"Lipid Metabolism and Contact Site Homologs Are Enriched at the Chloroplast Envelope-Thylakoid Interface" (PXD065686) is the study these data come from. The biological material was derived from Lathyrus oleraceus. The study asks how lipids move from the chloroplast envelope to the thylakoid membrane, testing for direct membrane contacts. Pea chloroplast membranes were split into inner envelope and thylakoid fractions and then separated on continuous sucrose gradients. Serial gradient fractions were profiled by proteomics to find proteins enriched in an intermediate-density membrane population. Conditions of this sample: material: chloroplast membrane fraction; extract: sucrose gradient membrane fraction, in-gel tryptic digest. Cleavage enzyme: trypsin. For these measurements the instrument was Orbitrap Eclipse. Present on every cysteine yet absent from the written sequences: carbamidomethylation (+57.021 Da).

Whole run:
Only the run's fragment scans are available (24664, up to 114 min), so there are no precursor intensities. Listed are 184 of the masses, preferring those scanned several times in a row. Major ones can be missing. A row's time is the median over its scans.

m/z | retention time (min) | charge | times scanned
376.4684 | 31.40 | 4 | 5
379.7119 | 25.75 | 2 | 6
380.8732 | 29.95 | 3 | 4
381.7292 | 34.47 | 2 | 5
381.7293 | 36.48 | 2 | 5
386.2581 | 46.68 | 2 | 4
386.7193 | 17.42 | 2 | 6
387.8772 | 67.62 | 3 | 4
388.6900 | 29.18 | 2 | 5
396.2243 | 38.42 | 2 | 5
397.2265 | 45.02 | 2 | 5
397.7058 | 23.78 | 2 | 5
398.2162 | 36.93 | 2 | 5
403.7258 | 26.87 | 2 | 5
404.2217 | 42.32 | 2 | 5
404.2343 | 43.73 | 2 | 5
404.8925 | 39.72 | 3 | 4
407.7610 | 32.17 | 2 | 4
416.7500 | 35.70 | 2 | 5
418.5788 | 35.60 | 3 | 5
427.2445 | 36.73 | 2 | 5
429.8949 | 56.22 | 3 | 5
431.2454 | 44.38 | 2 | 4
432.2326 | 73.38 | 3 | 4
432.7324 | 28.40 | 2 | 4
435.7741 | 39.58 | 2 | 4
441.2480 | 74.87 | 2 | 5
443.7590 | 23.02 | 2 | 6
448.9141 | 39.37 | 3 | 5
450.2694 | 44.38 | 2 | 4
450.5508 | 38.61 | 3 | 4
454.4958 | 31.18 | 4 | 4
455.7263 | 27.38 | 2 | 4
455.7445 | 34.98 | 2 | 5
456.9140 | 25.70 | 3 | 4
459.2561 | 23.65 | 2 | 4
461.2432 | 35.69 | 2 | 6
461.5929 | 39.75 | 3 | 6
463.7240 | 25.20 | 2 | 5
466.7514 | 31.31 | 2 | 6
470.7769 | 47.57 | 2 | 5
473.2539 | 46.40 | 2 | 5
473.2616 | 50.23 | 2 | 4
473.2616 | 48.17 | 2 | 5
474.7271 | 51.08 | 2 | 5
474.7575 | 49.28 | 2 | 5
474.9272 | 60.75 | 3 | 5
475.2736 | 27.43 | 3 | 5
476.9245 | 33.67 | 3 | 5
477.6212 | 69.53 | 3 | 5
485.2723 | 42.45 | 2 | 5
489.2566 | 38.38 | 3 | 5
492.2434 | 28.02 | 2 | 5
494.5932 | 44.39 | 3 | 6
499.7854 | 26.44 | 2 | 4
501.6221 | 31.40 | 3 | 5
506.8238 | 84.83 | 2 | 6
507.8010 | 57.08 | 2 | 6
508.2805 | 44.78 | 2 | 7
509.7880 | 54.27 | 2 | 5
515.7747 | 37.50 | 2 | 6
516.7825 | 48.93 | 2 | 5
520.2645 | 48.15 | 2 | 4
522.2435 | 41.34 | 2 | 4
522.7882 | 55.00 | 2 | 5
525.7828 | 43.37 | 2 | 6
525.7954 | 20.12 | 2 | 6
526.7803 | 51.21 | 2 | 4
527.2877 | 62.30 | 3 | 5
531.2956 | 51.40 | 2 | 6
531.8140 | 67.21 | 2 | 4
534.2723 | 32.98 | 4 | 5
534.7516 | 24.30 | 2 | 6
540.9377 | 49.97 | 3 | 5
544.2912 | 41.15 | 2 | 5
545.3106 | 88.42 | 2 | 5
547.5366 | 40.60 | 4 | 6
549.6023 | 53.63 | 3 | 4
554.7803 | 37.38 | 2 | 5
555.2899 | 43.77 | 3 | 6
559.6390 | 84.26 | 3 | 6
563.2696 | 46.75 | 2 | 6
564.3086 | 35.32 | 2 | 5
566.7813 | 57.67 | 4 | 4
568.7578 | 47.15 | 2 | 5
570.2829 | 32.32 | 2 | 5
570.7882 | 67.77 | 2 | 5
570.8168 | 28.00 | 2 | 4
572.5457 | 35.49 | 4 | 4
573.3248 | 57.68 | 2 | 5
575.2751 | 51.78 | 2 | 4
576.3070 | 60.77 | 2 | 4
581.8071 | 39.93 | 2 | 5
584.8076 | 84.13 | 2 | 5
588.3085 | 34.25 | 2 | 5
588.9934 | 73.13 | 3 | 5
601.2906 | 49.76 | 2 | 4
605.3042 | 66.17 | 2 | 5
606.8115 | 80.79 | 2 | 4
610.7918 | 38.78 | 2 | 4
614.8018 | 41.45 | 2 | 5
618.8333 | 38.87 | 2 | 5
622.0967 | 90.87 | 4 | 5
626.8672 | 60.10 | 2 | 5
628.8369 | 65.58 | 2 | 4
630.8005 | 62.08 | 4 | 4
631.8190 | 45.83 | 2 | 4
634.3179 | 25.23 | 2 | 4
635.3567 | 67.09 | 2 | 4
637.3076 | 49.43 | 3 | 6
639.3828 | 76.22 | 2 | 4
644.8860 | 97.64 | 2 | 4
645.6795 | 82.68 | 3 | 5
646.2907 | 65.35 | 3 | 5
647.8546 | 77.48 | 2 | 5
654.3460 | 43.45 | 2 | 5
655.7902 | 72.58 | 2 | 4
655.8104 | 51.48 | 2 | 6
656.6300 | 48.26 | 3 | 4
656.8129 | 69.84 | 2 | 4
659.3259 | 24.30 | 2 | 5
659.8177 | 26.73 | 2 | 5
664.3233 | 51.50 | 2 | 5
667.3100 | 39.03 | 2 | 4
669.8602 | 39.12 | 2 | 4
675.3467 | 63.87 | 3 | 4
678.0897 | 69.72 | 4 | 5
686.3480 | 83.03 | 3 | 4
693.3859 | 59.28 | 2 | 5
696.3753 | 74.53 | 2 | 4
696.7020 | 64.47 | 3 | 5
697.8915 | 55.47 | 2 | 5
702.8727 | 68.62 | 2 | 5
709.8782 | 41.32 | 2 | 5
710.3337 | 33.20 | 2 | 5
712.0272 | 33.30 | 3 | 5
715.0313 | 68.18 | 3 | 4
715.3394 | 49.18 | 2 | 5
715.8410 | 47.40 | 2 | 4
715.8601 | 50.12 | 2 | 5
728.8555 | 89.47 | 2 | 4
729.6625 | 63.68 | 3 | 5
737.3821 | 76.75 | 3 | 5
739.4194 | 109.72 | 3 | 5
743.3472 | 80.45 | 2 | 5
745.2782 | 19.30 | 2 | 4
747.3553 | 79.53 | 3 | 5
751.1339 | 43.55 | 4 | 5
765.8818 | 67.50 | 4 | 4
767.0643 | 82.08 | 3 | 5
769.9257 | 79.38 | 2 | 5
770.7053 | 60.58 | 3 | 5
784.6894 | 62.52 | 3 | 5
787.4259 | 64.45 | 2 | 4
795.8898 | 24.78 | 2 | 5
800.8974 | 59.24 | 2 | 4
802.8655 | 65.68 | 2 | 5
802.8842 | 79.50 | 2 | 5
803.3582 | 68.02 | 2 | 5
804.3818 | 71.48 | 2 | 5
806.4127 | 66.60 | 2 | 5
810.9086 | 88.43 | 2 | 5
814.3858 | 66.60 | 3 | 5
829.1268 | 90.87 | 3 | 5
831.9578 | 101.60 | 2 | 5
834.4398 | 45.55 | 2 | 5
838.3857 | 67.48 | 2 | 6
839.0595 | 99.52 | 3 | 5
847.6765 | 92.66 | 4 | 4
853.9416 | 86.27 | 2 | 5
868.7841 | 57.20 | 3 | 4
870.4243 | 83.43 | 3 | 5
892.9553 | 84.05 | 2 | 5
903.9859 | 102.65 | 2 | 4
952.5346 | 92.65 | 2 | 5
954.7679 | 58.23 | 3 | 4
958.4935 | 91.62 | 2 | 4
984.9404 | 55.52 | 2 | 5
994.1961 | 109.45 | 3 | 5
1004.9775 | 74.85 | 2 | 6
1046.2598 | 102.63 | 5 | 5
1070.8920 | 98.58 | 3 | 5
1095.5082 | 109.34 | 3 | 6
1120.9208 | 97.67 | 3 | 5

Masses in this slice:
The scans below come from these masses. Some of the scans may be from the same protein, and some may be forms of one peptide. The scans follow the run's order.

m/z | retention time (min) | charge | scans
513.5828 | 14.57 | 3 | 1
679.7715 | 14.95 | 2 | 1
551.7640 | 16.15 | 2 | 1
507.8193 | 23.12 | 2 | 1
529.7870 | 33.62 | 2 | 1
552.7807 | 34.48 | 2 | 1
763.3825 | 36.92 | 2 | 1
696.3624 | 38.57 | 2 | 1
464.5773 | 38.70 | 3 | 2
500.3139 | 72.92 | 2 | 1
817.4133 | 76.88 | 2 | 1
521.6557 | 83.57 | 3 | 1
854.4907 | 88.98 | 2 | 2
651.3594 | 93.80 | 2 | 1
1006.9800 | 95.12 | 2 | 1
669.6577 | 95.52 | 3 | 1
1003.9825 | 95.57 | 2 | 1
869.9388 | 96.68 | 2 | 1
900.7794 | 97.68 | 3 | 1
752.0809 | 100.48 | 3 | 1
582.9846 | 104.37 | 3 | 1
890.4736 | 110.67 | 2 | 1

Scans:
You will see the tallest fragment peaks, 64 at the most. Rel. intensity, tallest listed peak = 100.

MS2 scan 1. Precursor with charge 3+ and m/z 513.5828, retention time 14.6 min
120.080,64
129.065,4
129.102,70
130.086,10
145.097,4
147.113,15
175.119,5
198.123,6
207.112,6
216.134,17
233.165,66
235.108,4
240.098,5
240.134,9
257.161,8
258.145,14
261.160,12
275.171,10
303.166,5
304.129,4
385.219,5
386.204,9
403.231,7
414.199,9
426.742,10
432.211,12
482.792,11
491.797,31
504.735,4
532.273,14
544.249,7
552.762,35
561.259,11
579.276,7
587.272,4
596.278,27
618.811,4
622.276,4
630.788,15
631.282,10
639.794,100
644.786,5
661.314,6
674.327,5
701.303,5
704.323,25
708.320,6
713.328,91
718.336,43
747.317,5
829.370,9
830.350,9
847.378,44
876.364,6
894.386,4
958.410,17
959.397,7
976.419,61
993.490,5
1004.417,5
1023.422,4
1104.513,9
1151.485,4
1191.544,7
Annotation: {"120.080": "immonium F", "129.102": "y1-H2O", "130.086": "y1-NH3", "147.113": "y1", "198.123": "internal SK-H2O", "207.112": "internal FS-CO", "216.134": "internal SK", "233.165": "a2", "235.108": "internal FS", "257.161": "y2-H2O", "258.145": "y2-NH3", "261.160": "b2", "275.171": "y2", "303.166": "internal SSK", "385.219": "y3-H2O", "386.204": "y3-NH3", "403.231": "y3", "432.211": "internal SSKE", "532.273": "y4", "544.249": "y9-NH3 2+", "552.762": "y9 2+", "587.272": "y10-H2O 2+", "596.278": "y10 2+", "630.788": "y11-H2O 2+", "631.282": "y11-NH3 2+", "639.794": "y11 2+", "661.314": "y5", "701.303": "y6-NH3", "704.323": "y12-H2O 2+", "713.328": "y12 2+", "718.336": "y6", "829.370": "y7-H2O", "830.350": "y7-NH3", "847.378": "y7", "958.410": "y8-H2O", "959.397": "y8-NH3", "976.419": "y8", "1104.513": "y9", "1191.544": "y10"}
Possible sequences:
* IFSSKEEGEEQQK [very high, 99%]

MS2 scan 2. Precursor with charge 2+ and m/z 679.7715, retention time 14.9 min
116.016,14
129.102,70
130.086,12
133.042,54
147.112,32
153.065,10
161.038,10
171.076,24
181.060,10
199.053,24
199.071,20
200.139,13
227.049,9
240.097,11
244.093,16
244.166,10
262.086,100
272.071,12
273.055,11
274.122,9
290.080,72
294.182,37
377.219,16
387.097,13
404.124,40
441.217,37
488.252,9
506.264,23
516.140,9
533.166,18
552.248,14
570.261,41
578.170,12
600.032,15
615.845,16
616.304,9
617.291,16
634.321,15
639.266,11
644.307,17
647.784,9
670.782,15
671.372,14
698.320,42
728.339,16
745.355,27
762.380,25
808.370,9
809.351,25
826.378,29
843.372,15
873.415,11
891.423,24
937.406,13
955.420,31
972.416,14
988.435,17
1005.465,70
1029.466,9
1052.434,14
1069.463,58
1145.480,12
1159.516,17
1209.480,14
Annotation: {"129.102": "y1-H2O", "130.086": "y1-NH3", "133.042": "a1", "147.112": "y1", "244.093": "internal EN", "262.086": "a2", "272.071": "b2-H2O", "290.080": "b2", "294.182": "y2", "377.219": "y3-CH4SO", "387.097": "b3-NH3", "404.124": "b3", "441.217": "y3", "506.264": "y4-CH4SO", "516.140": "b4-NH3", "533.166": "b4", "552.248": "y4-H2O", "570.261": "y4", "634.321": "y5-CH4SO", "698.320": "y5", "762.380": "y6-CH4SO", "808.370": "y6-H2O", "809.351": "y6-NH3", "826.378": "y6", "891.423": "y7-CH4SO", "937.406": "y7-H2O", "955.420": "y7", "1005.465": "y8-CH4SO", "1052.434": "y8-NH3", "1069.463": "y8"}
Possible sequences:
* CENEQQEM[Oxidation]FK [very high, 99%]

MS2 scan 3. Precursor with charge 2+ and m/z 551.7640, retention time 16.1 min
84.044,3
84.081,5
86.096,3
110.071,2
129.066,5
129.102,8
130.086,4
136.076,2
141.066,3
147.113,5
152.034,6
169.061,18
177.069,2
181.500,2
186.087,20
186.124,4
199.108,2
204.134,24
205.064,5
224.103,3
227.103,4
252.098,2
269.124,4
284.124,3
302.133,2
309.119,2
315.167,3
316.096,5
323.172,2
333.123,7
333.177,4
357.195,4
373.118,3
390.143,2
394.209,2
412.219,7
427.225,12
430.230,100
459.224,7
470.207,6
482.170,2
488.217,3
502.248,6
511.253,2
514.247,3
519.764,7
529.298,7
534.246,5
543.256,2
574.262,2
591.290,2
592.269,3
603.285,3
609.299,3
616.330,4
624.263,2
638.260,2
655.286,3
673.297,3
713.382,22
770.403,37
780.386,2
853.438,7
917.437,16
Annotation: {"84.044": "immonium E-H2O", "84.081": "immonium K-NH3", "129.102": "y1-H2O", "130.086": "y1-NH3", "147.113": "y1", "169.061": "b2-NH3", "177.069": "internal M[Oxidation]G-CO", "186.087": "b2", "186.124": "y2-H2O", "199.108": "internal PE-CO", "204.134": "y2", "205.064": "internal M[Oxidation]G", "227.103": "internal PE", "269.124": "b3-CH4SO", "284.124": "internal PEG", "315.167": "y3-H2O", "316.096": "b3-NH3", "333.123": "b3", "333.177": "y3", "357.195": "y7 2+", "373.118": "b4-NH3", "390.143": "b4", "412.219": "y4-H2O", "427.225": "y9-CH4SO 2+", "430.230": "y4", "459.224": "y9 2+", "514.247": "y10-H2O 2+", "519.764": "parent-CH4SO 2+", "529.298": "y5", "609.299": "b7-CH4SO", "616.330": "y6", "655.286": "b7-H2O", "673.297": "b7", "713.382": "y7", "770.403": "y8", "853.438": "y9-CH4SO", "917.437": "y9"}
Possible sequences:
* GQM[Oxidation]GPSVPEGK [very high, 99%]

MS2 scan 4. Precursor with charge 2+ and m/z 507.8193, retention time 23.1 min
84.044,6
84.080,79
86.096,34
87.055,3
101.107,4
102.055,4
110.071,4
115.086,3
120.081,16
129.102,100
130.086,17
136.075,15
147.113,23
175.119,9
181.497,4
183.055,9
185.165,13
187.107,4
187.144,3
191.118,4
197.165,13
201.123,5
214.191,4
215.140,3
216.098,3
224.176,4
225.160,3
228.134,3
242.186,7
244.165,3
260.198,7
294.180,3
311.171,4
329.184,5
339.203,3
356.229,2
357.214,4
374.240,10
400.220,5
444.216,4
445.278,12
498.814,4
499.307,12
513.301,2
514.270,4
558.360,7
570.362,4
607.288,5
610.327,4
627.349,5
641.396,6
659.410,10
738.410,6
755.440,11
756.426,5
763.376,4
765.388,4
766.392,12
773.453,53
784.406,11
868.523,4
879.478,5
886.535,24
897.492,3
Annotation: {"84.080": "immonium K-NH3", "86.096": "immonium L/I", "87.055": "immonium N", "101.107": "a1", "129.102": "y1-H2O", "130.086": "y1-NH3", "147.113": "y1", "187.144": "internal TL-CO", "214.191": "a2", "215.140": "internal TL", "216.098": "internal NT", "224.176": "b2-H2O", "225.160": "b2-NH3", "228.134": "internal IN", "242.186": "b2", "260.198": "y2", "311.171": "internal INT-H2O", "329.184": "internal INT", "339.203": "b3-NH3", "356.229": "b3", "357.214": "y3-NH3", "374.240": "y3", "400.220": "internal NTLA", "445.278": "y4", "498.814": "parent-H2O 2+", "499.307": "parent-NH3 2+", "558.360": "y5", "570.362": "b5", "641.396": "b6", "659.410": "y6", "738.410": "b7-NH3", "755.440": "b7", "756.426": "y7-NH3", "773.453": "y7", "868.523": "b8", "886.535": "y8"}
Possible sequences:
* KINTLANLK [very high, 99%]

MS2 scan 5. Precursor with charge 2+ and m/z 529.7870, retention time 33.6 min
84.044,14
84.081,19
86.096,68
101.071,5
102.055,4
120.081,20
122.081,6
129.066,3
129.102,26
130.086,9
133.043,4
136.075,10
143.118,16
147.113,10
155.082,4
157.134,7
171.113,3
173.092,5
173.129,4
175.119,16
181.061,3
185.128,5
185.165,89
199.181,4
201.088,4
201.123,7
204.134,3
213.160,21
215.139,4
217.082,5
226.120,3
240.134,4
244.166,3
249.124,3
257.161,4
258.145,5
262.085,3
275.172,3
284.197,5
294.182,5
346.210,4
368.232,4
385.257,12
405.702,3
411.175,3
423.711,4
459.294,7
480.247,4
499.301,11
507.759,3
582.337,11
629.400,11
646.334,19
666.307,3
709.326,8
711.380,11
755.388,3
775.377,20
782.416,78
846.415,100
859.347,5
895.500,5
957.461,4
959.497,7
Annotation: {"84.044": "immonium E-H2O", "86.096": "immonium L/I", "102.055": "immonium E", "157.134": "internal IA-CO", "173.092": "internal AE-CO", "175.119": "y1", "185.128": "internal IA", "185.165": "a2", "201.088": "internal AE", "213.160": "b2", "262.085": "internal M[Oxidation]N", "284.197": "b3", "368.232": "y3-NH3", "385.257": "y3", "423.711": "y7 2+", "499.301": "y4", "582.337": "y5-CH4SO", "646.334": "y5", "711.380": "y6-CH4SO", "775.377": "y6", "782.416": "y7-CH4SO", "846.415": "y7", "895.500": "y8-CH4SO", "959.497": "y8"}
Possible sequences:
* VIAEM[Oxidation]NPLR [very high, 99%]

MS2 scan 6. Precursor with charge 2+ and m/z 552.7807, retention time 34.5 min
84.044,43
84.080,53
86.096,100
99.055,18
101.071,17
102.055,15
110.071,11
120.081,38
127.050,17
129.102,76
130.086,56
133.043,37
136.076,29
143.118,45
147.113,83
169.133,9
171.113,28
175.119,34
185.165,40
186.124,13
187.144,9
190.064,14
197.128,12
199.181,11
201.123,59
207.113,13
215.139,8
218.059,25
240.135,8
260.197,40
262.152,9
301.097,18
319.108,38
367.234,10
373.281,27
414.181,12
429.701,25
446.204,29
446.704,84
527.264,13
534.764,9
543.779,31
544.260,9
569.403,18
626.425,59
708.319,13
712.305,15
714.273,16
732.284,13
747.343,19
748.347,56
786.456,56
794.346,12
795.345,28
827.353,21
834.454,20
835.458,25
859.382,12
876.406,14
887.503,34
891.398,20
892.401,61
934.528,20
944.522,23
Annotation: {"84.080": "immonium K-NH3", "86.096": "immonium L/I", "129.102": "y1-H2O", "130.086": "y1-NH3", "133.043": "a1", "147.113": "y1", "190.064": "a2", "218.059": "b2", "260.197": "y2", "301.097": "b3-H2O", "319.108": "b3", "367.234": "internal GPVL", "373.281": "y3", "414.181": "internal CGPV", "543.779": "parent-H2O 2+", "569.403": "y5", "626.425": "y6", "714.273": "b7-H2O", "732.284": "b7", "786.456": "y7", "827.353": "b8-H2O", "887.503": "y8", "944.522": "y9"}
Possible sequences:
* CGTCGPVLIK [very high, 99%]

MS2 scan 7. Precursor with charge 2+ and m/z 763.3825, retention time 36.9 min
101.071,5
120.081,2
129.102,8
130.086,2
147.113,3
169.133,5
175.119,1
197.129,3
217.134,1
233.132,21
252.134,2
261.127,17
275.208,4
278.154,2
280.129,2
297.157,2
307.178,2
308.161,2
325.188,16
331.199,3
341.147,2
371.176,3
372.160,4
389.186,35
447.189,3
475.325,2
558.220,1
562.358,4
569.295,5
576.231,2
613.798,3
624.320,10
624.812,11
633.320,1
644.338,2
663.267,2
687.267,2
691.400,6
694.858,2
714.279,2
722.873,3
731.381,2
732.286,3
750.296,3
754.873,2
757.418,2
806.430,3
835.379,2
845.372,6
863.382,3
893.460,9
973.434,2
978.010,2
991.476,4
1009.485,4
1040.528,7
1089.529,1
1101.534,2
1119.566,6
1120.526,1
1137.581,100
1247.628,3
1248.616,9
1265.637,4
Annotation: {"101.071": "immonium Q", "120.081": "immonium F", "129.102": "y1-H2O", "130.086": "y1-NH3", "147.113": "y1", "197.129": "b2-CH4SO", "233.132": "a2", "261.127": "b2", "275.208": "y2", "325.188": "b3-CH4SO", "371.176": "b3-H2O", "372.160": "b3-NH3", "389.186": "b3", "447.189": "internal PFSD", "475.325": "y4", "562.358": "y5", "569.295": "y10 2+", "576.231": "internal PFSDE", "624.320": "y11-H2O 2+", "624.812": "y11-NH3 2+", "633.320": "y11 2+", "663.267": "internal PFSDES", "691.400": "y6", "731.381": "parent-CH4SO 2+", "754.873": "parent-NH3 2+", "806.430": "y7", "893.460": "y8", "1040.528": "y9", "1119.566": "y10-H2O", "1137.581": "y10", "1247.628": "y11-H2O", "1248.616": "y11-NH3", "1265.637": "y11"}
Possible sequences:
* M[Oxidation]LQPFSDESSIKK [very high, 99%]

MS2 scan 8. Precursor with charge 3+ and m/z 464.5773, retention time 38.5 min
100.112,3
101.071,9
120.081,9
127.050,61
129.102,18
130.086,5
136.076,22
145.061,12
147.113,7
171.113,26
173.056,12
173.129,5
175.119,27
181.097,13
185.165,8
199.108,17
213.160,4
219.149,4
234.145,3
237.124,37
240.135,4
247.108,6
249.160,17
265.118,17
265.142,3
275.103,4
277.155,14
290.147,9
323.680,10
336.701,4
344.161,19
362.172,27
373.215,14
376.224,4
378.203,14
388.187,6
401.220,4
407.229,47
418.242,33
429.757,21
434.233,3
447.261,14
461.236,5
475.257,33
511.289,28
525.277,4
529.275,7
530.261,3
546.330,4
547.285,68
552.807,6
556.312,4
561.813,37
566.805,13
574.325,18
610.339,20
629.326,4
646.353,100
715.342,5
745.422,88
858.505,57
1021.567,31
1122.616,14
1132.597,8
Annotation: {"136.076": "immonium Y", "145.061": "a2", "171.113": "internal PT-CO", "173.056": "b2", "175.119": "y1", "181.097": "internal PT-H2O", "185.165": "internal LV-CO", "199.108": "internal PT", "213.160": "internal LV", "237.124": "internal TY-CO", "247.108": "internal TY-H2O", "249.160": "internal YL-CO", "265.118": "internal TY", "265.142": "y4-H2O 2+", "277.155": "internal YL", "290.147": "y2", "323.680": "y5 2+", "344.161": "internal PTY-H2O", "362.172": "internal PTY", "373.215": "y6 2+", "376.224": "internal YLV", "378.203": "internal TYL", "407.229": "y10 3+", "418.242": "y3", "429.757": "y7 2+", "475.257": "internal PTYL", "511.289": "y8 2+", "529.275": "y4-H2O", "530.261": "y4-NH3", "547.285": "y4", "552.807": "y9-H2O 2+", "561.813": "y9 2+", "574.325": "internal PTYLV", "610.339": "y10 2+", "629.326": "y5-NH3", "646.353": "y5", "745.422": "y6", "858.505": "y7", "1021.567": "y8", "1122.616": "y9"}
Possible sequences:
* GDPTYLVVEKDR [very high, 99%]

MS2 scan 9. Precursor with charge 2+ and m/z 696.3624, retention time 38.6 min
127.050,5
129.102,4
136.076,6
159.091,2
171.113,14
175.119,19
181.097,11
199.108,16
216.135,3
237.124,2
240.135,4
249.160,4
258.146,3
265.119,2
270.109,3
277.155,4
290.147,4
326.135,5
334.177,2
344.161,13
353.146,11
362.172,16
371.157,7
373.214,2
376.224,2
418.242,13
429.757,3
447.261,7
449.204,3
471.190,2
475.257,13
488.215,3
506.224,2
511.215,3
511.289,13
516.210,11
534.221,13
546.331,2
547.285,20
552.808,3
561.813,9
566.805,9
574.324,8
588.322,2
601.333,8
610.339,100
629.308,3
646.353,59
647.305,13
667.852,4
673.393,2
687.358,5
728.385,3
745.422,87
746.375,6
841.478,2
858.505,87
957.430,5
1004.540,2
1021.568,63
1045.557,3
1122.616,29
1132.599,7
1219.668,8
Same neutral mass as scan 8, at another charge and at about the same time. Recurring here: that scan's y6 2+, y7, y7 2+, y8, y8 2+, y9, y9 2+ and y10 2+.
Annotation: {"136.076": "immonium Y", "171.113": "internal PT-CO", "175.119": "y1", "181.097": "internal PT-H2O", "199.108": "internal PT", "237.124": "internal TY-CO", "240.135": "internal EK-H2O", "249.160": "internal YL-CO", "258.146": "internal EK", "265.119": "internal TY", "270.109": "b3", "277.155": "internal YL", "290.147": "y2", "344.161": "internal PTY-H2O", "353.146": "b4-H2O", "362.172": "internal PTY", "371.157": "b4", "373.214": "y6 2+", "376.224": "internal YLV", "418.242": "y3", "429.757": "y7 2+", "475.257": "internal PTYL", "506.224": "a5", "511.289": "y8 2+", "516.210": "b5-H2O", "534.221": "b5", "547.285": "y4", "552.808": "y9-H2O 2+", "561.813": "y9 2+", "574.324": "internal PTYLV", "601.333": "y10-H2O 2+", "610.339": "y10 2+", "646.353": "y5", "647.305": "b6", "667.852": "y11 2+", "673.393": "internal PTYLVV", "687.358": "parent-H2O 2+", "745.422": "y6", "746.375": "b7", "841.478": "y7-NH3", "858.505": "y7", "1004.540": "y8-NH3", "1021.568": "y8", "1122.616": "y9", "1219.668": "y10"}
Possible sequences:
* GDPTYLVVEKDR [very high, 99%]

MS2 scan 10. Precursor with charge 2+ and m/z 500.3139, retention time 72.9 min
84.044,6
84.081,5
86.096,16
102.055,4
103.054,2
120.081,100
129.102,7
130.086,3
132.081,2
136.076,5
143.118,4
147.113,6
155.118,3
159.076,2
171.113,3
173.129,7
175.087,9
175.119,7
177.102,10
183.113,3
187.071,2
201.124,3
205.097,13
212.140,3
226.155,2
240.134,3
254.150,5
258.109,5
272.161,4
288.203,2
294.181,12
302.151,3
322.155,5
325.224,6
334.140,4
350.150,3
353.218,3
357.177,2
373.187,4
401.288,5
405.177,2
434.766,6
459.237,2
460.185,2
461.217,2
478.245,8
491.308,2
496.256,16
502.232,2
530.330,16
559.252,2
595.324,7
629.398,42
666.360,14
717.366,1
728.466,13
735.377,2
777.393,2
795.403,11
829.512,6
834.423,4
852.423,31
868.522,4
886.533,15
Annotation: {"84.044": "immonium E-H2O", "86.096": "immonium L/I", "102.055": "immonium E", "143.118": "a2", "171.113": "b2", "175.119": "y1", "254.150": "b3-H2O", "272.161": "b3", "288.203": "y2", "353.218": "b4-H2O", "401.288": "y3", "434.766": "y8-H2O 2+", "491.308": "parent-H2O 2+", "530.330": "y4", "629.398": "y5", "728.466": "y6", "829.512": "y7", "868.522": "y8-H2O", "886.533": "y8"}
Possible sequences:
* LGTVVELLR [very high, 99%]

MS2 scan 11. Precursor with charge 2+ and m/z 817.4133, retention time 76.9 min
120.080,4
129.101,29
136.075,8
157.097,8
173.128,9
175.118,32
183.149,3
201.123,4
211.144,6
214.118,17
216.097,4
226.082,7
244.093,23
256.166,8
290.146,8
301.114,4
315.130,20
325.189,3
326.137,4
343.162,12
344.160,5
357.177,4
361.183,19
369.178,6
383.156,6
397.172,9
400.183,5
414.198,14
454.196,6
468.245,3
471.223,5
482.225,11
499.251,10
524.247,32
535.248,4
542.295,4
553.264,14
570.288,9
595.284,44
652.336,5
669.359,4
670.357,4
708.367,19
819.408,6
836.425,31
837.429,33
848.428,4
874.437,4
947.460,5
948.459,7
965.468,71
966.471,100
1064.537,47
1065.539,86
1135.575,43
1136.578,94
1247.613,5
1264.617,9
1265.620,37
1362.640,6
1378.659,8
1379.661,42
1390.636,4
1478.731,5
Annotation: {"129.101": "a2", "136.075": "immonium Y", "157.097": "b2", "175.118": "y1", "214.118": "internal VN", "216.097": "internal NE-CO", "226.082": "internal NE-H2O", "244.093": "internal NE", "256.166": "b3", "290.146": "y2", "315.130": "internal NEA", "343.162": "internal VNE", "344.160": "y3-NH3", "357.177": "internal VEQ", "361.183": "y3", "414.198": "internal VNEA", "482.225": "b5-NH3", "499.251": "b5", "524.247": "y4", "542.295": "a6", "553.264": "b6-NH3", "570.288": "b6", "595.284": "y5", "652.336": "b7-NH3", "669.359": "b7", "708.367": "y6", "836.425": "y7", "837.429": "y7 isotope", "947.460": "y8-H2O", "965.468": "y8", "1064.537": "y9", "1135.575": "y10", "1264.617": "y11", "1378.659": "y12"}
Possible sequences:
* GVVNEAVEQIAYADR [very high, 99%]

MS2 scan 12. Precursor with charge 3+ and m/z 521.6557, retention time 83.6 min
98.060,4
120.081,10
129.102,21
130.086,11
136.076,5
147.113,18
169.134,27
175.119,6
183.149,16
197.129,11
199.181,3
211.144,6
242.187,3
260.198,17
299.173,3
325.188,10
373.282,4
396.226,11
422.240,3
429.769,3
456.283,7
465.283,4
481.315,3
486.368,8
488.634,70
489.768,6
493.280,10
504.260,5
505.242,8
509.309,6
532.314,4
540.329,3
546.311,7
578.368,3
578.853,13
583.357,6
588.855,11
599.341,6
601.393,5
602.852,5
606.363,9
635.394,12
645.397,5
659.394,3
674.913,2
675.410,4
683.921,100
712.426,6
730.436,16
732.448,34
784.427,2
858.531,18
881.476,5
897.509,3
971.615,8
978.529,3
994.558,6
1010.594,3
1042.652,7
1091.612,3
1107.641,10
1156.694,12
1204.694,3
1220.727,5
Annotation: {"129.102": "y1-H2O", "130.086": "y1-NH3", "147.113": "y1", "169.134": "a2", "183.149": "internal PL-CO", "197.129": "b2", "211.144": "internal PL", "242.187": "y2-H2O", "260.198": "y2", "299.173": "internal LNA", "325.188": "internal PLN", "373.282": "y3", "396.226": "internal PLNA", "422.240": "internal PPLN", "429.769": "y7 2+", "456.283": "y12 3+", "486.368": "y4", "488.634": "y13 3+", "493.280": "internal PPLNA", "509.309": "internal PLNAL", "578.853": "y10 2+", "601.393": "y5", "606.363": "internal PPLNAL", "635.394": "y11 2+", "674.913": "y12-H2O 2+", "675.410": "y12-NH3 2+", "683.921": "y12 2+", "712.426": "y6-H2O", "730.436": "y6", "732.448": "y13 2+", "858.531": "y7", "971.615": "y8", "1042.652": "y9", "1156.694": "y10"}
Possible sequences:
* VPPLNALKEDLLLK [very high, 99%]

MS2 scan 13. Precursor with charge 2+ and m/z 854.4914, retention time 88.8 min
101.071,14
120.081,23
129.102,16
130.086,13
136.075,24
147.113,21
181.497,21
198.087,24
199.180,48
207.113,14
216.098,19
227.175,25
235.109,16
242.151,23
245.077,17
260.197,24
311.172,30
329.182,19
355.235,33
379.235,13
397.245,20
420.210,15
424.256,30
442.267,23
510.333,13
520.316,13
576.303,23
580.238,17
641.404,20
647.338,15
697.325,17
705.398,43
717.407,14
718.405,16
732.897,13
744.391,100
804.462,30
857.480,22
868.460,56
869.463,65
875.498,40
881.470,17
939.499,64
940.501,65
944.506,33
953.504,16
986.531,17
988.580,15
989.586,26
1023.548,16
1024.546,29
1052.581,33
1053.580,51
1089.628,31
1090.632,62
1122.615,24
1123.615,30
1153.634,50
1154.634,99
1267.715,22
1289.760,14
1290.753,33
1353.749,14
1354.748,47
Annotation: {"101.071": "immonium Q", "129.102": "y1-H2O", "130.086": "y1-NH3", "136.075": "immonium Y", "147.113": "y1", "199.180": "a2", "227.175": "b2", "260.197": "y2", "311.172": "internal LQS-H2O", "329.182": "internal LQS", "355.235": "b3", "424.256": "b4-H2O", "442.267": "b4", "520.316": "y4", "705.398": "y6", "732.897": "y13-NH3 2+", "804.462": "y7-CH4SO", "868.460": "y7", "875.498": "y8-CH4SO", "939.499": "y8", "940.501": "y8 isotope", "988.580": "y9-CH4SO", "1052.581": "y9", "1089.628": "y10-CH4SO", "1153.634": "y10", "1353.749": "y12"}
Possible sequences:
* ILQSLTLAYGQM[Oxidation]ILK [very high, 99%]

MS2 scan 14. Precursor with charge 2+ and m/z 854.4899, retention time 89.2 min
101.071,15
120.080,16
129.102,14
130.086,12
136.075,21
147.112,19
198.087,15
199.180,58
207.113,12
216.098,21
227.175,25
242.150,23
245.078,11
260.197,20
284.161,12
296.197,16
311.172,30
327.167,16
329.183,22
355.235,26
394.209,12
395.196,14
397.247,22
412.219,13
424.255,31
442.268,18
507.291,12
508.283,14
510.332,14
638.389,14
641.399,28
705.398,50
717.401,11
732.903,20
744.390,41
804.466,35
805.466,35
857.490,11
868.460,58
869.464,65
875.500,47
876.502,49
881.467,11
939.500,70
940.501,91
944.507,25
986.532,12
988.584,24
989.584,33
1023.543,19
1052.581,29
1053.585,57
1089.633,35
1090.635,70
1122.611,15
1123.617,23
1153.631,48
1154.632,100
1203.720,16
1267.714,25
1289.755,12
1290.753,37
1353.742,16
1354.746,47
Same precursor as scan 13 and at about the same time. Shared peaks include scan 13's y1, y2, y6, y7, y8, y9, y10 and y12.
Annotation: {"101.071": "immonium Q", "129.102": "y1-H2O", "130.086": "y1-NH3", "136.075": "immonium Y", "147.112": "y1", "199.180": "a2", "227.175": "b2", "260.197": "y2", "311.172": "internal LQS-H2O", "329.183": "internal LQS", "355.235": "b3", "424.255": "b4-H2O", "442.268": "b4", "638.389": "b6-H2O", "641.399": "y6-CH4SO", "705.398": "y6", "804.466": "y7-CH4SO", "805.466": "y7-CH4SO isotope", "868.460": "y7", "875.500": "y8-CH4SO", "876.502": "y8-CH4SO isotope", "939.500": "y8", "988.584": "y9-CH4SO", "1052.581": "y9", "1089.633": "y10-CH4SO", "1153.631": "y10", "1289.755": "y12-CH4SO", "1353.742": "y12"}
Possible sequences:
* ILQSLTLAYGQM[Oxidation]ILK [very high, 99%]

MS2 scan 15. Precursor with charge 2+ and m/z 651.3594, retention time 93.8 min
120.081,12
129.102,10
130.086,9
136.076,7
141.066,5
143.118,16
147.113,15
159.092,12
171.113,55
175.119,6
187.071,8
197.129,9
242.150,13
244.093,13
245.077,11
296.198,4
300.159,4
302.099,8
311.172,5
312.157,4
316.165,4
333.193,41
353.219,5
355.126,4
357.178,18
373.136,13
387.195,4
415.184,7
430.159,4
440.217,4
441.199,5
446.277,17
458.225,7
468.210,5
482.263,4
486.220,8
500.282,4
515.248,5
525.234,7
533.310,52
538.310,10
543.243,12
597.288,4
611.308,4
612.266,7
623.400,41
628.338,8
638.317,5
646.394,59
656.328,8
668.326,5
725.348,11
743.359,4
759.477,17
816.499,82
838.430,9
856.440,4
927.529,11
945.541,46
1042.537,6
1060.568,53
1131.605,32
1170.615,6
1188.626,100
Annotation: {"129.102": "y1-H2O", "130.086": "y1-NH3", "143.118": "a2", "147.113": "y1", "159.092": "immonium W", "171.113": "b2", "187.071": "internal AD", "242.150": "b3", "244.093": "internal GAD", "245.077": "internal DE", "302.099": "internal DEG", "316.165": "y2-NH3", "333.193": "y2", "357.178": "b4", "373.136": "internal GADE", "415.184": "internal DEGI", "446.277": "y3", "458.225": "a5", "468.210": "b5-H2O", "486.220": "b5", "515.248": "a6", "525.234": "b6-H2O", "533.310": "y4", "543.243": "b6", "638.317": "b7-H2O", "646.394": "y5", "656.328": "b7", "759.477": "y6", "816.499": "y7", "838.430": "b9-H2O", "856.440": "b9", "927.529": "y8-H2O", "945.541": "y8", "1060.568": "y9", "1131.605": "y10", "1170.615": "y11-H2O", "1188.626": "y11"}
Possible sequences:
* IGADEGILSLWK [very high, 99%]

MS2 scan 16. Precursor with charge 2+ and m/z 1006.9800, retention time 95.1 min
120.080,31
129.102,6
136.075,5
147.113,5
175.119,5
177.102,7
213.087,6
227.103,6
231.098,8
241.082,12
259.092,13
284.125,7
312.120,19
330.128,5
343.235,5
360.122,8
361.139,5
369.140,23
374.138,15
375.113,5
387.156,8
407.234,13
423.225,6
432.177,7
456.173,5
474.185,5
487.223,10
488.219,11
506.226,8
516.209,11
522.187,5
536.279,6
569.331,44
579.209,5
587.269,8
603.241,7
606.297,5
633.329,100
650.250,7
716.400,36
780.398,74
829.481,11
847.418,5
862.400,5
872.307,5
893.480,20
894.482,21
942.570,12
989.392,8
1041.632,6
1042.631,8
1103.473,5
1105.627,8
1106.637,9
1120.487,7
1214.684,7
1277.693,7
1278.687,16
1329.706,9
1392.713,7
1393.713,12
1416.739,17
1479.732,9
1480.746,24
Annotation: {"120.080": "immonium F", "129.102": "y1-H2O", "147.113": "y1", "227.103": "internal PE", "231.098": "a2", "241.082": "b2-H2O", "259.092": "b2", "312.120": "b3-H2O", "330.128": "b3", "343.235": "y3-CH4SO", "369.140": "b4-H2O", "374.138": "internal PEM[Oxidation]", "375.113": "internal SDGD", "387.156": "b4", "407.234": "y3", "487.223": "internal PEM[Oxidation]I", "516.209": "b5-H2O", "536.279": "y4", "569.331": "y5-CH4SO", "603.241": "b6-H2O", "633.329": "y5", "716.400": "y6-CH4SO", "780.398": "y6", "829.481": "y7-CH4SO", "893.480": "y7", "894.482": "y7 isotope", "942.570": "y8-CH4SO", "989.392": "b10-H2O", "1041.632": "y9-CH4SO", "1105.627": "y9", "1106.637": "y9 isotope", "1120.487": "b11", "1277.693": "y11", "1392.713": "y12", "1393.713": "y12 isotope", "1479.732": "y13"}
Possible sequences:
* EEAGFSDGDVLIFPEM[Oxidation]IK [very high, 99%]

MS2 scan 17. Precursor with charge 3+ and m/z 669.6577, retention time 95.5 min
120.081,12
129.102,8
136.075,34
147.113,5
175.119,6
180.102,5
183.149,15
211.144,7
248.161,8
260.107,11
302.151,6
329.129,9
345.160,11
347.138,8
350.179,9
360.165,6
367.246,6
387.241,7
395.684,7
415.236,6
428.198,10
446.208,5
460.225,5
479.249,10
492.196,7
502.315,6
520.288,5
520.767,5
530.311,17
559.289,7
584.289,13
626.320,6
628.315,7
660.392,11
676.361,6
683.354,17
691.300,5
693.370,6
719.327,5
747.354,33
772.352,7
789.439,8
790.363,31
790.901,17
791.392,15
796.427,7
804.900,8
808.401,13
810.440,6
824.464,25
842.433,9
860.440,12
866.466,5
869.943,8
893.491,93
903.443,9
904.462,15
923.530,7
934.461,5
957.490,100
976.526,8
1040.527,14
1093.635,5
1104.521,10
Annotation: {"136.075": "immonium Y", "175.119": "y1", "260.107": "b2", "329.129": "b3-H2O", "345.160": "internal ICA", "347.138": "b3", "428.198": "b4-H2O", "446.208": "b4", "460.225": "internal CSVI", "479.249": "y7 2+", "492.196": "internal CALM[Oxidation]", "520.288": "y4-CH4SO", "559.289": "b5", "584.289": "y4", "683.354": "y5-CH4SO", "719.327": "b6", "747.354": "y5", "772.352": "b7-H2O", "790.363": "b7", "860.440": "y6", "893.491": "y7-CH4SO", "903.443": "b8", "957.490": "y7", "1040.527": "y8-CH4SO", "1104.521": "y8"}
Possible sequences:
* VCSVICALM[Oxidation]PLYVM[Oxidation]YR [very high, 99%]

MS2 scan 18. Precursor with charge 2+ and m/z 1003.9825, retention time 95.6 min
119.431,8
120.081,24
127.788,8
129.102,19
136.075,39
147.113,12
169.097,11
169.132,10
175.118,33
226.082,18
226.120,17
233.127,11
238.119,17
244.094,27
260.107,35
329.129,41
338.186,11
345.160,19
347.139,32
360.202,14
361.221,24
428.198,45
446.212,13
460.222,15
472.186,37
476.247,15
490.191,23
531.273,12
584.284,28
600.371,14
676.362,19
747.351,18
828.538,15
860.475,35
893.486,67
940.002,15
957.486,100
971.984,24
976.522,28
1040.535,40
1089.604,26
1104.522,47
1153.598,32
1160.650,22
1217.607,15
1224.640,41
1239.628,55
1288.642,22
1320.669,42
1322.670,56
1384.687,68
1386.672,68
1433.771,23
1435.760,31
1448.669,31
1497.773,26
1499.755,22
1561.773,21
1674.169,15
Same neutral mass as scan 17, at another charge and at about the same time. The peaks in common include scan 17's b2, b3, b4, y1, y4, y5, y7 and y8.
Annotation: {"136.075": "immonium Y", "175.118": "y1", "260.107": "b2", "329.129": "b3-H2O", "338.186": "y2", "345.160": "internal ICA", "347.139": "b3", "428.198": "b4-H2O", "446.212": "b4", "460.222": "internal CSVI", "584.284": "y4", "747.351": "y5", "893.486": "y7-CH4SO", "957.486": "y7", "971.984": "parent-CH4SO 2+", "1104.522": "y8", "1217.607": "y9", "1224.640": "y10-CH4SO", "1288.642": "y10", "1448.669": "y11", "1561.773": "y12"}
Possible sequences:
* VCSVICALM[Oxidation]PLYVM[Oxidation]YR [very high, 99%]

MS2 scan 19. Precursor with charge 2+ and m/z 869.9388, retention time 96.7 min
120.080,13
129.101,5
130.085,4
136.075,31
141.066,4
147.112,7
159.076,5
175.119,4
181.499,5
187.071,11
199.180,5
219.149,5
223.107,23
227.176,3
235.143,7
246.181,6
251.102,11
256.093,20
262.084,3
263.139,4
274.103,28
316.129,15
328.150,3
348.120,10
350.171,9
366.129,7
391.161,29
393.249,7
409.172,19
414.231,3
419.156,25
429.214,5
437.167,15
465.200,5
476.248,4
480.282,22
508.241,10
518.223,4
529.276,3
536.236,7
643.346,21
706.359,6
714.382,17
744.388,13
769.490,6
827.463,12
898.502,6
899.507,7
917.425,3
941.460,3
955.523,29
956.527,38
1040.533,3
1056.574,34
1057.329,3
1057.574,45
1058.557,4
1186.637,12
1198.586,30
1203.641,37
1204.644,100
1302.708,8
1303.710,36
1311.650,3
Annotation: {"120.080": "immonium F", "129.101": "y1-H2O", "130.085": "y1-NH3", "136.075": "immonium Y", "147.112": "y1", "159.076": "a2", "187.071": "b2", "223.107": "internal SY-CO", "235.143": "internal YV-CO", "246.181": "y2", "251.102": "internal SY", "256.093": "b3-H2O", "263.139": "internal YV", "274.103": "b3", "348.120": "internal DSY-H2O", "350.171": "internal SYV", "366.129": "internal DSY", "393.249": "y3", "409.172": "a4", "419.156": "b4-H2O", "437.167": "b4", "465.200": "internal DSYV", "480.282": "y4", "508.241": "a5", "518.223": "b5-H2O", "536.236": "b5", "643.346": "y5", "714.382": "y6", "827.463": "y7", "898.502": "y8", "899.507": "y8 isotope", "955.523": "y9", "1056.574": "y10", "1057.574": "y10 isotope", "1203.641": "y11", "1302.708": "y12"}
Possible sequences:
* ADSYVFTGALAYSFVK [very high, 99%]

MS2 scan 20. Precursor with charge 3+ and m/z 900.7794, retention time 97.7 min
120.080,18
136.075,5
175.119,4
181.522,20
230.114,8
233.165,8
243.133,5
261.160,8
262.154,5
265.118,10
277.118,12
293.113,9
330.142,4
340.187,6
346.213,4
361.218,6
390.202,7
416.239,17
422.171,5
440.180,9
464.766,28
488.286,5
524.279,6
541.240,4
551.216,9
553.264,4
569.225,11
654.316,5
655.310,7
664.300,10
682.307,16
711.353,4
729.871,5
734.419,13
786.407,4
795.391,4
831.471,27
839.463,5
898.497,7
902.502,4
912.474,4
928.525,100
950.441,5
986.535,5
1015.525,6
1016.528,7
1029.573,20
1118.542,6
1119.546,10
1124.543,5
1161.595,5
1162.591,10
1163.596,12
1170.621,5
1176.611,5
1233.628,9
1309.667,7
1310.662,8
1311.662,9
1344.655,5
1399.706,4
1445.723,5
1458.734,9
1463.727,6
Annotation: {"120.080": "immonium F", "136.075": "immonium Y", "175.119": "y1", "243.133": "internal EL", "262.154": "y2", "265.118": "a2", "277.118": "internal FE", "293.113": "b2", "330.142": "internal GSQG", "361.218": "y3", "390.202": "internal FEL", "416.239": "y7 2+", "422.171": "b3-H2O", "440.180": "b3", "464.766": "y8 2+", "524.279": "y4", "551.216": "b4-H2O", "553.264": "internal YFEL", "569.225": "b4", "654.316": "a5", "664.300": "b5-H2O", "682.307": "b5", "734.419": "y6", "795.391": "b6", "831.471": "y7", "928.525": "y8", "1029.573": "y9", "1176.611": "y10", "1233.628": "y11", "1344.655": "y12-H2O", "1463.727": "y13"}
Possible sequences:
* EYFELIGSQGITEGM[Oxidation]TPPPLYVSR [very high, 99%]

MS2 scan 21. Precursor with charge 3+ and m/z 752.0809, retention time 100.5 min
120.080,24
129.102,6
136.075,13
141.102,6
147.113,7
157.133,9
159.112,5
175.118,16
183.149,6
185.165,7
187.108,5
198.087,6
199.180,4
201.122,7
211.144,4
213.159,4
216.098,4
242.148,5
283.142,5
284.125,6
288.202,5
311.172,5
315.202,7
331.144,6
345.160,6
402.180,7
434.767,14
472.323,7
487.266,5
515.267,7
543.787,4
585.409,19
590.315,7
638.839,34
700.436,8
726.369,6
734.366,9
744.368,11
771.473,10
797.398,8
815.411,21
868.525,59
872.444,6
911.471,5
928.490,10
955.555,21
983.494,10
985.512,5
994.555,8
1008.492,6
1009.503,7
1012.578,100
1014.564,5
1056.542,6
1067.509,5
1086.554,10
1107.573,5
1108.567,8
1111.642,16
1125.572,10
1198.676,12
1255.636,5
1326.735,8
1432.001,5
Annotation: {"157.133": "a2", "159.112": "internal SV-CO", "175.118": "y1", "187.108": "internal SV", "198.087": "internal GAS-H2O", "216.098": "internal GAS", "242.148": "internal GAI", "284.125": "internal PAD", "288.202": "y2", "331.144": "internal LCG", "345.160": "b3", "402.180": "b4", "434.767": "y8 2+", "472.323": "y4", "487.266": "a5", "515.267": "b5", "585.409": "y5", "700.436": "y6", "726.369": "b8-H2O", "744.368": "b8", "771.473": "y7", "797.398": "b9-H2O", "815.411": "b9", "868.525": "y8", "928.490": "b10", "955.555": "y9", "985.512": "b11", "994.555": "y10-H2O", "1012.578": "y10", "1056.542": "b12", "1111.642": "y11", "1125.572": "b13-H2O", "1198.676": "y12", "1326.735": "y14"}
Possible sequences:
* ALCGLTAGAIGASVGSPADLALIR [very high, 99%]

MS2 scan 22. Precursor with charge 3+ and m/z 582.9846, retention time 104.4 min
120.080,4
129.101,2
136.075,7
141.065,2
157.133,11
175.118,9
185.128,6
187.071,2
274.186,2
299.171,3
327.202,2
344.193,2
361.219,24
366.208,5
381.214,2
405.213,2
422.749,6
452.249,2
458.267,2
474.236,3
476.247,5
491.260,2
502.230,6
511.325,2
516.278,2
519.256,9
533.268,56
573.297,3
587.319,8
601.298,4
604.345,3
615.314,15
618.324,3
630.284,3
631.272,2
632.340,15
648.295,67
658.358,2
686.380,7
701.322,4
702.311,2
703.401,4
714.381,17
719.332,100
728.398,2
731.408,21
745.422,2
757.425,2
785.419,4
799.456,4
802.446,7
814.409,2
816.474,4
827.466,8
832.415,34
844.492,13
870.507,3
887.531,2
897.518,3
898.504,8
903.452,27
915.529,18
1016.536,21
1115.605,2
Annotation: {"136.075": "immonium Y", "157.133": "internal LA-CO", "175.118": "y1", "185.128": "internal LA", "187.071": "internal AD", "274.186": "y2", "299.171": "internal ANL", "327.202": "internal NLV", "344.193": "y3-NH3", "361.219": "y3", "405.213": "b4", "476.247": "y4", "491.260": "a5", "502.230": "b5-NH3", "519.256": "b5", "533.268": "y5", "604.345": "a6", "615.314": "b6-NH3", "630.284": "y6-H2O", "631.272": "y6-NH3", "632.340": "b6", "648.295": "y6", "701.322": "y7-H2O", "702.311": "y7-NH3", "714.381": "b7-NH3", "719.332": "y7", "731.408": "b7", "814.409": "y8-H2O", "827.466": "b8-NH3", "832.415": "y8", "844.492": "b8", "887.531": "a9", "897.518": "b9-H2O", "898.504": "b9-NH3", "903.452": "y9", "915.529": "b9", "1016.536": "y10", "1115.605": "y11"}
Possible sequences:
* LGYANLVLAIADGDSVR [very high, 99%]

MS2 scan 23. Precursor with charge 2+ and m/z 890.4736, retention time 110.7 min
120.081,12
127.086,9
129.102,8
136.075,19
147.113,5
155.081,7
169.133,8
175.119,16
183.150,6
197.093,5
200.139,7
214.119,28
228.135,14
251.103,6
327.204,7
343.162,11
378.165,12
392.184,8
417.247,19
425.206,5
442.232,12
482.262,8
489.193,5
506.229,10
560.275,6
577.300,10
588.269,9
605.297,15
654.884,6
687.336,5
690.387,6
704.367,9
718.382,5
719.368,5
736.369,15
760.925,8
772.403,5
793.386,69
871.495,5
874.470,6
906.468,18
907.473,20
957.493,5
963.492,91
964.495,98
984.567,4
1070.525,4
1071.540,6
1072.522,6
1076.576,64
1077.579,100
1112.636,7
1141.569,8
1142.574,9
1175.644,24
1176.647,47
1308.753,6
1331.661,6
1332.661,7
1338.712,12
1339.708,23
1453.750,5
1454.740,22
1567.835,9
Annotation: {"120.081": "immonium F", "136.075": "immonium Y", "175.119": "y1", "197.093": "b2-NH3", "200.139": "internal NL-CO", "214.119": "b2", "228.135": "internal NL", "327.204": "b3", "343.162": "internal NLD", "378.165": "internal DYV", "392.184": "internal LDY", "417.247": "y3", "425.206": "b4-NH3", "442.232": "b4", "506.229": "internal NLDY", "577.300": "a5", "588.269": "b5-NH3", "605.297": "b5", "687.336": "b6-NH3", "704.367": "b6", "736.369": "y6", "793.386": "y7", "874.470": "b8", "906.468": "y8", "907.473": "y8 isotope", "963.492": "y9", "964.495": "y9 isotope", "1076.576": "y10", "1175.644": "y11", "1338.712": "y12", "1453.750": "y13"}
Possible sequences:
* VNLDYVLGIGGFDLER [high, 90%]

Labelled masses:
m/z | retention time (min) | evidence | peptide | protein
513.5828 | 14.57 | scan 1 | IFSSKEEGEEQQK | DUF1279 domain-containing protein (A0A9D4VSM0)
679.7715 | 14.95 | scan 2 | CENEQQEM[Oxidation]FK | Protein kinase domain-containing protein (A0A9D4XA35)
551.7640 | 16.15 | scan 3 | GQM[Oxidation]GPSVPEGK | Altered inheritance of mitochondria protein 32 (A0A9D4Y389)
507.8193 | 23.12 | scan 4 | KINTLANLK | CobW C-terminal domain-containing protein (A0A9D5A8J3)
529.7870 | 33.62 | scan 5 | VIAEM[Oxidation]NPLR | Serine aminopeptidase S33 domain-containing protein (A0A9D4VNG3)
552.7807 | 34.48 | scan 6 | CGTCGPVLIK | Altered inheritance of mitochondria protein 32 (A0A9D4Y389)
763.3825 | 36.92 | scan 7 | M[Oxidation]LQPFSDESSIKK | Protein kinase domain-containing protein (A0A9D4XA35)
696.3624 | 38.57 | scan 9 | GDPTYLVVEKDR | petC
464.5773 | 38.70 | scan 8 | GDPTYLVVEKDR | petC
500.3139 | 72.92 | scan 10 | LGTVVELLR | Serine aminopeptidase S33 domain-containing protein (A0A9D4VNG3)
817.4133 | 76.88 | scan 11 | GVVNEAVEQIAYADR | CobW C-terminal domain-containing protein (A0A9D5A8J3)
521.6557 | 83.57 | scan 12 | VPPLNALKEDLLLK | phosphatidate cytidylyltransferase (A0A9D4WU11)
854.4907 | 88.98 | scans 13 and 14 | ILQSLTLAYGQM[Oxidation]ILK | Protein kinase domain-containing protein (A0A9D4XA35)
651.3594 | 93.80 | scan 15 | IGADEGILSLWK | Uncharacterized protein (A0A9D4ZU85)
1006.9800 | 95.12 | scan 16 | EEAGFSDGDVLIFPEM[Oxidation]IK | Altered inheritance of mitochondria protein 32 (A0A9D4Y389)
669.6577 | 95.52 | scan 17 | VCSVICALM[Oxidation]PLYVM[Oxidation]YR | phosphatidate cytidylyltransferase (A0A9D4WU11)
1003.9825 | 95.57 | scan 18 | VCSVICALM[Oxidation]PLYVM[Oxidation]YR | phosphatidate cytidylyltransferase (A0A9D4WU11)
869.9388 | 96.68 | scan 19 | ADSYVFTGALAYSFVK | phosphatidate cytidylyltransferase (A0A9D4WU11)
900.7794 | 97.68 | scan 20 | EYFELIGSQGITEGM[Oxidation]TPPPLYVSR | phosphatidate cytidylyltransferase (A0A9D4WU11)
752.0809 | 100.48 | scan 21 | ALCGLTAGAIGASVGSPADLALIR | Uncharacterized protein (A0A9D4ZU85)
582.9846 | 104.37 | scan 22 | LGYANLVLAIADGDSVR | Protein kinase domain-containing protein (A0A9D4XA35)
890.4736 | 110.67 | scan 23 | VNLDYVLGIGGFDLER | CobW C-terminal domain-containing protein (A0A9D5A8J3)

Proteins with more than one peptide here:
- Scans 2, 7, 13, 14 and 22: 4 peptides of Protein kinase domain-containing protein (KIW84_041996, A0A9D4XA35). These scans cover residues 290-304, 342-358, 374-383 and 399-411 of its 484 residues.
- Scans 3, 6 and 16: 3 peptides of Altered inheritance of mitochondria protein 32 (KIW84_035263, A0A9D4Y389). These scans cover residues 83-100, 148-157 and 233-243 of its 344 residues.
- Scans 4, 11 and 23: 3 peptides of CobW C-terminal domain-containing protein (KIW84_066388, A0A9D5A8J3). These scans cover residues 232-246, 269-277 and 284-299 of its 452 residues.
- Scans 5 and 10: 2 peptides of Serine aminopeptidase S33 domain-containing protein (KIW84_072884, A0A9D4VNG3). These scans cover residues 217-225 and 232-240 of its 321 residues.
- Scans 12, 17, 18, 19 and 20: 4 peptides of phosphatidate cytidylyltransferase (KIW84_054312, A0A9D4WU11). These scans cover residues 66-79, 126-165 and 358-373 of its 381 residues.
- Scans 15 and 21: 2 peptides of Uncharacterized protein (KIW84_071829, A0A9D4ZU85). These scans cover residues 113-136 and 161-172 of its 302 residues.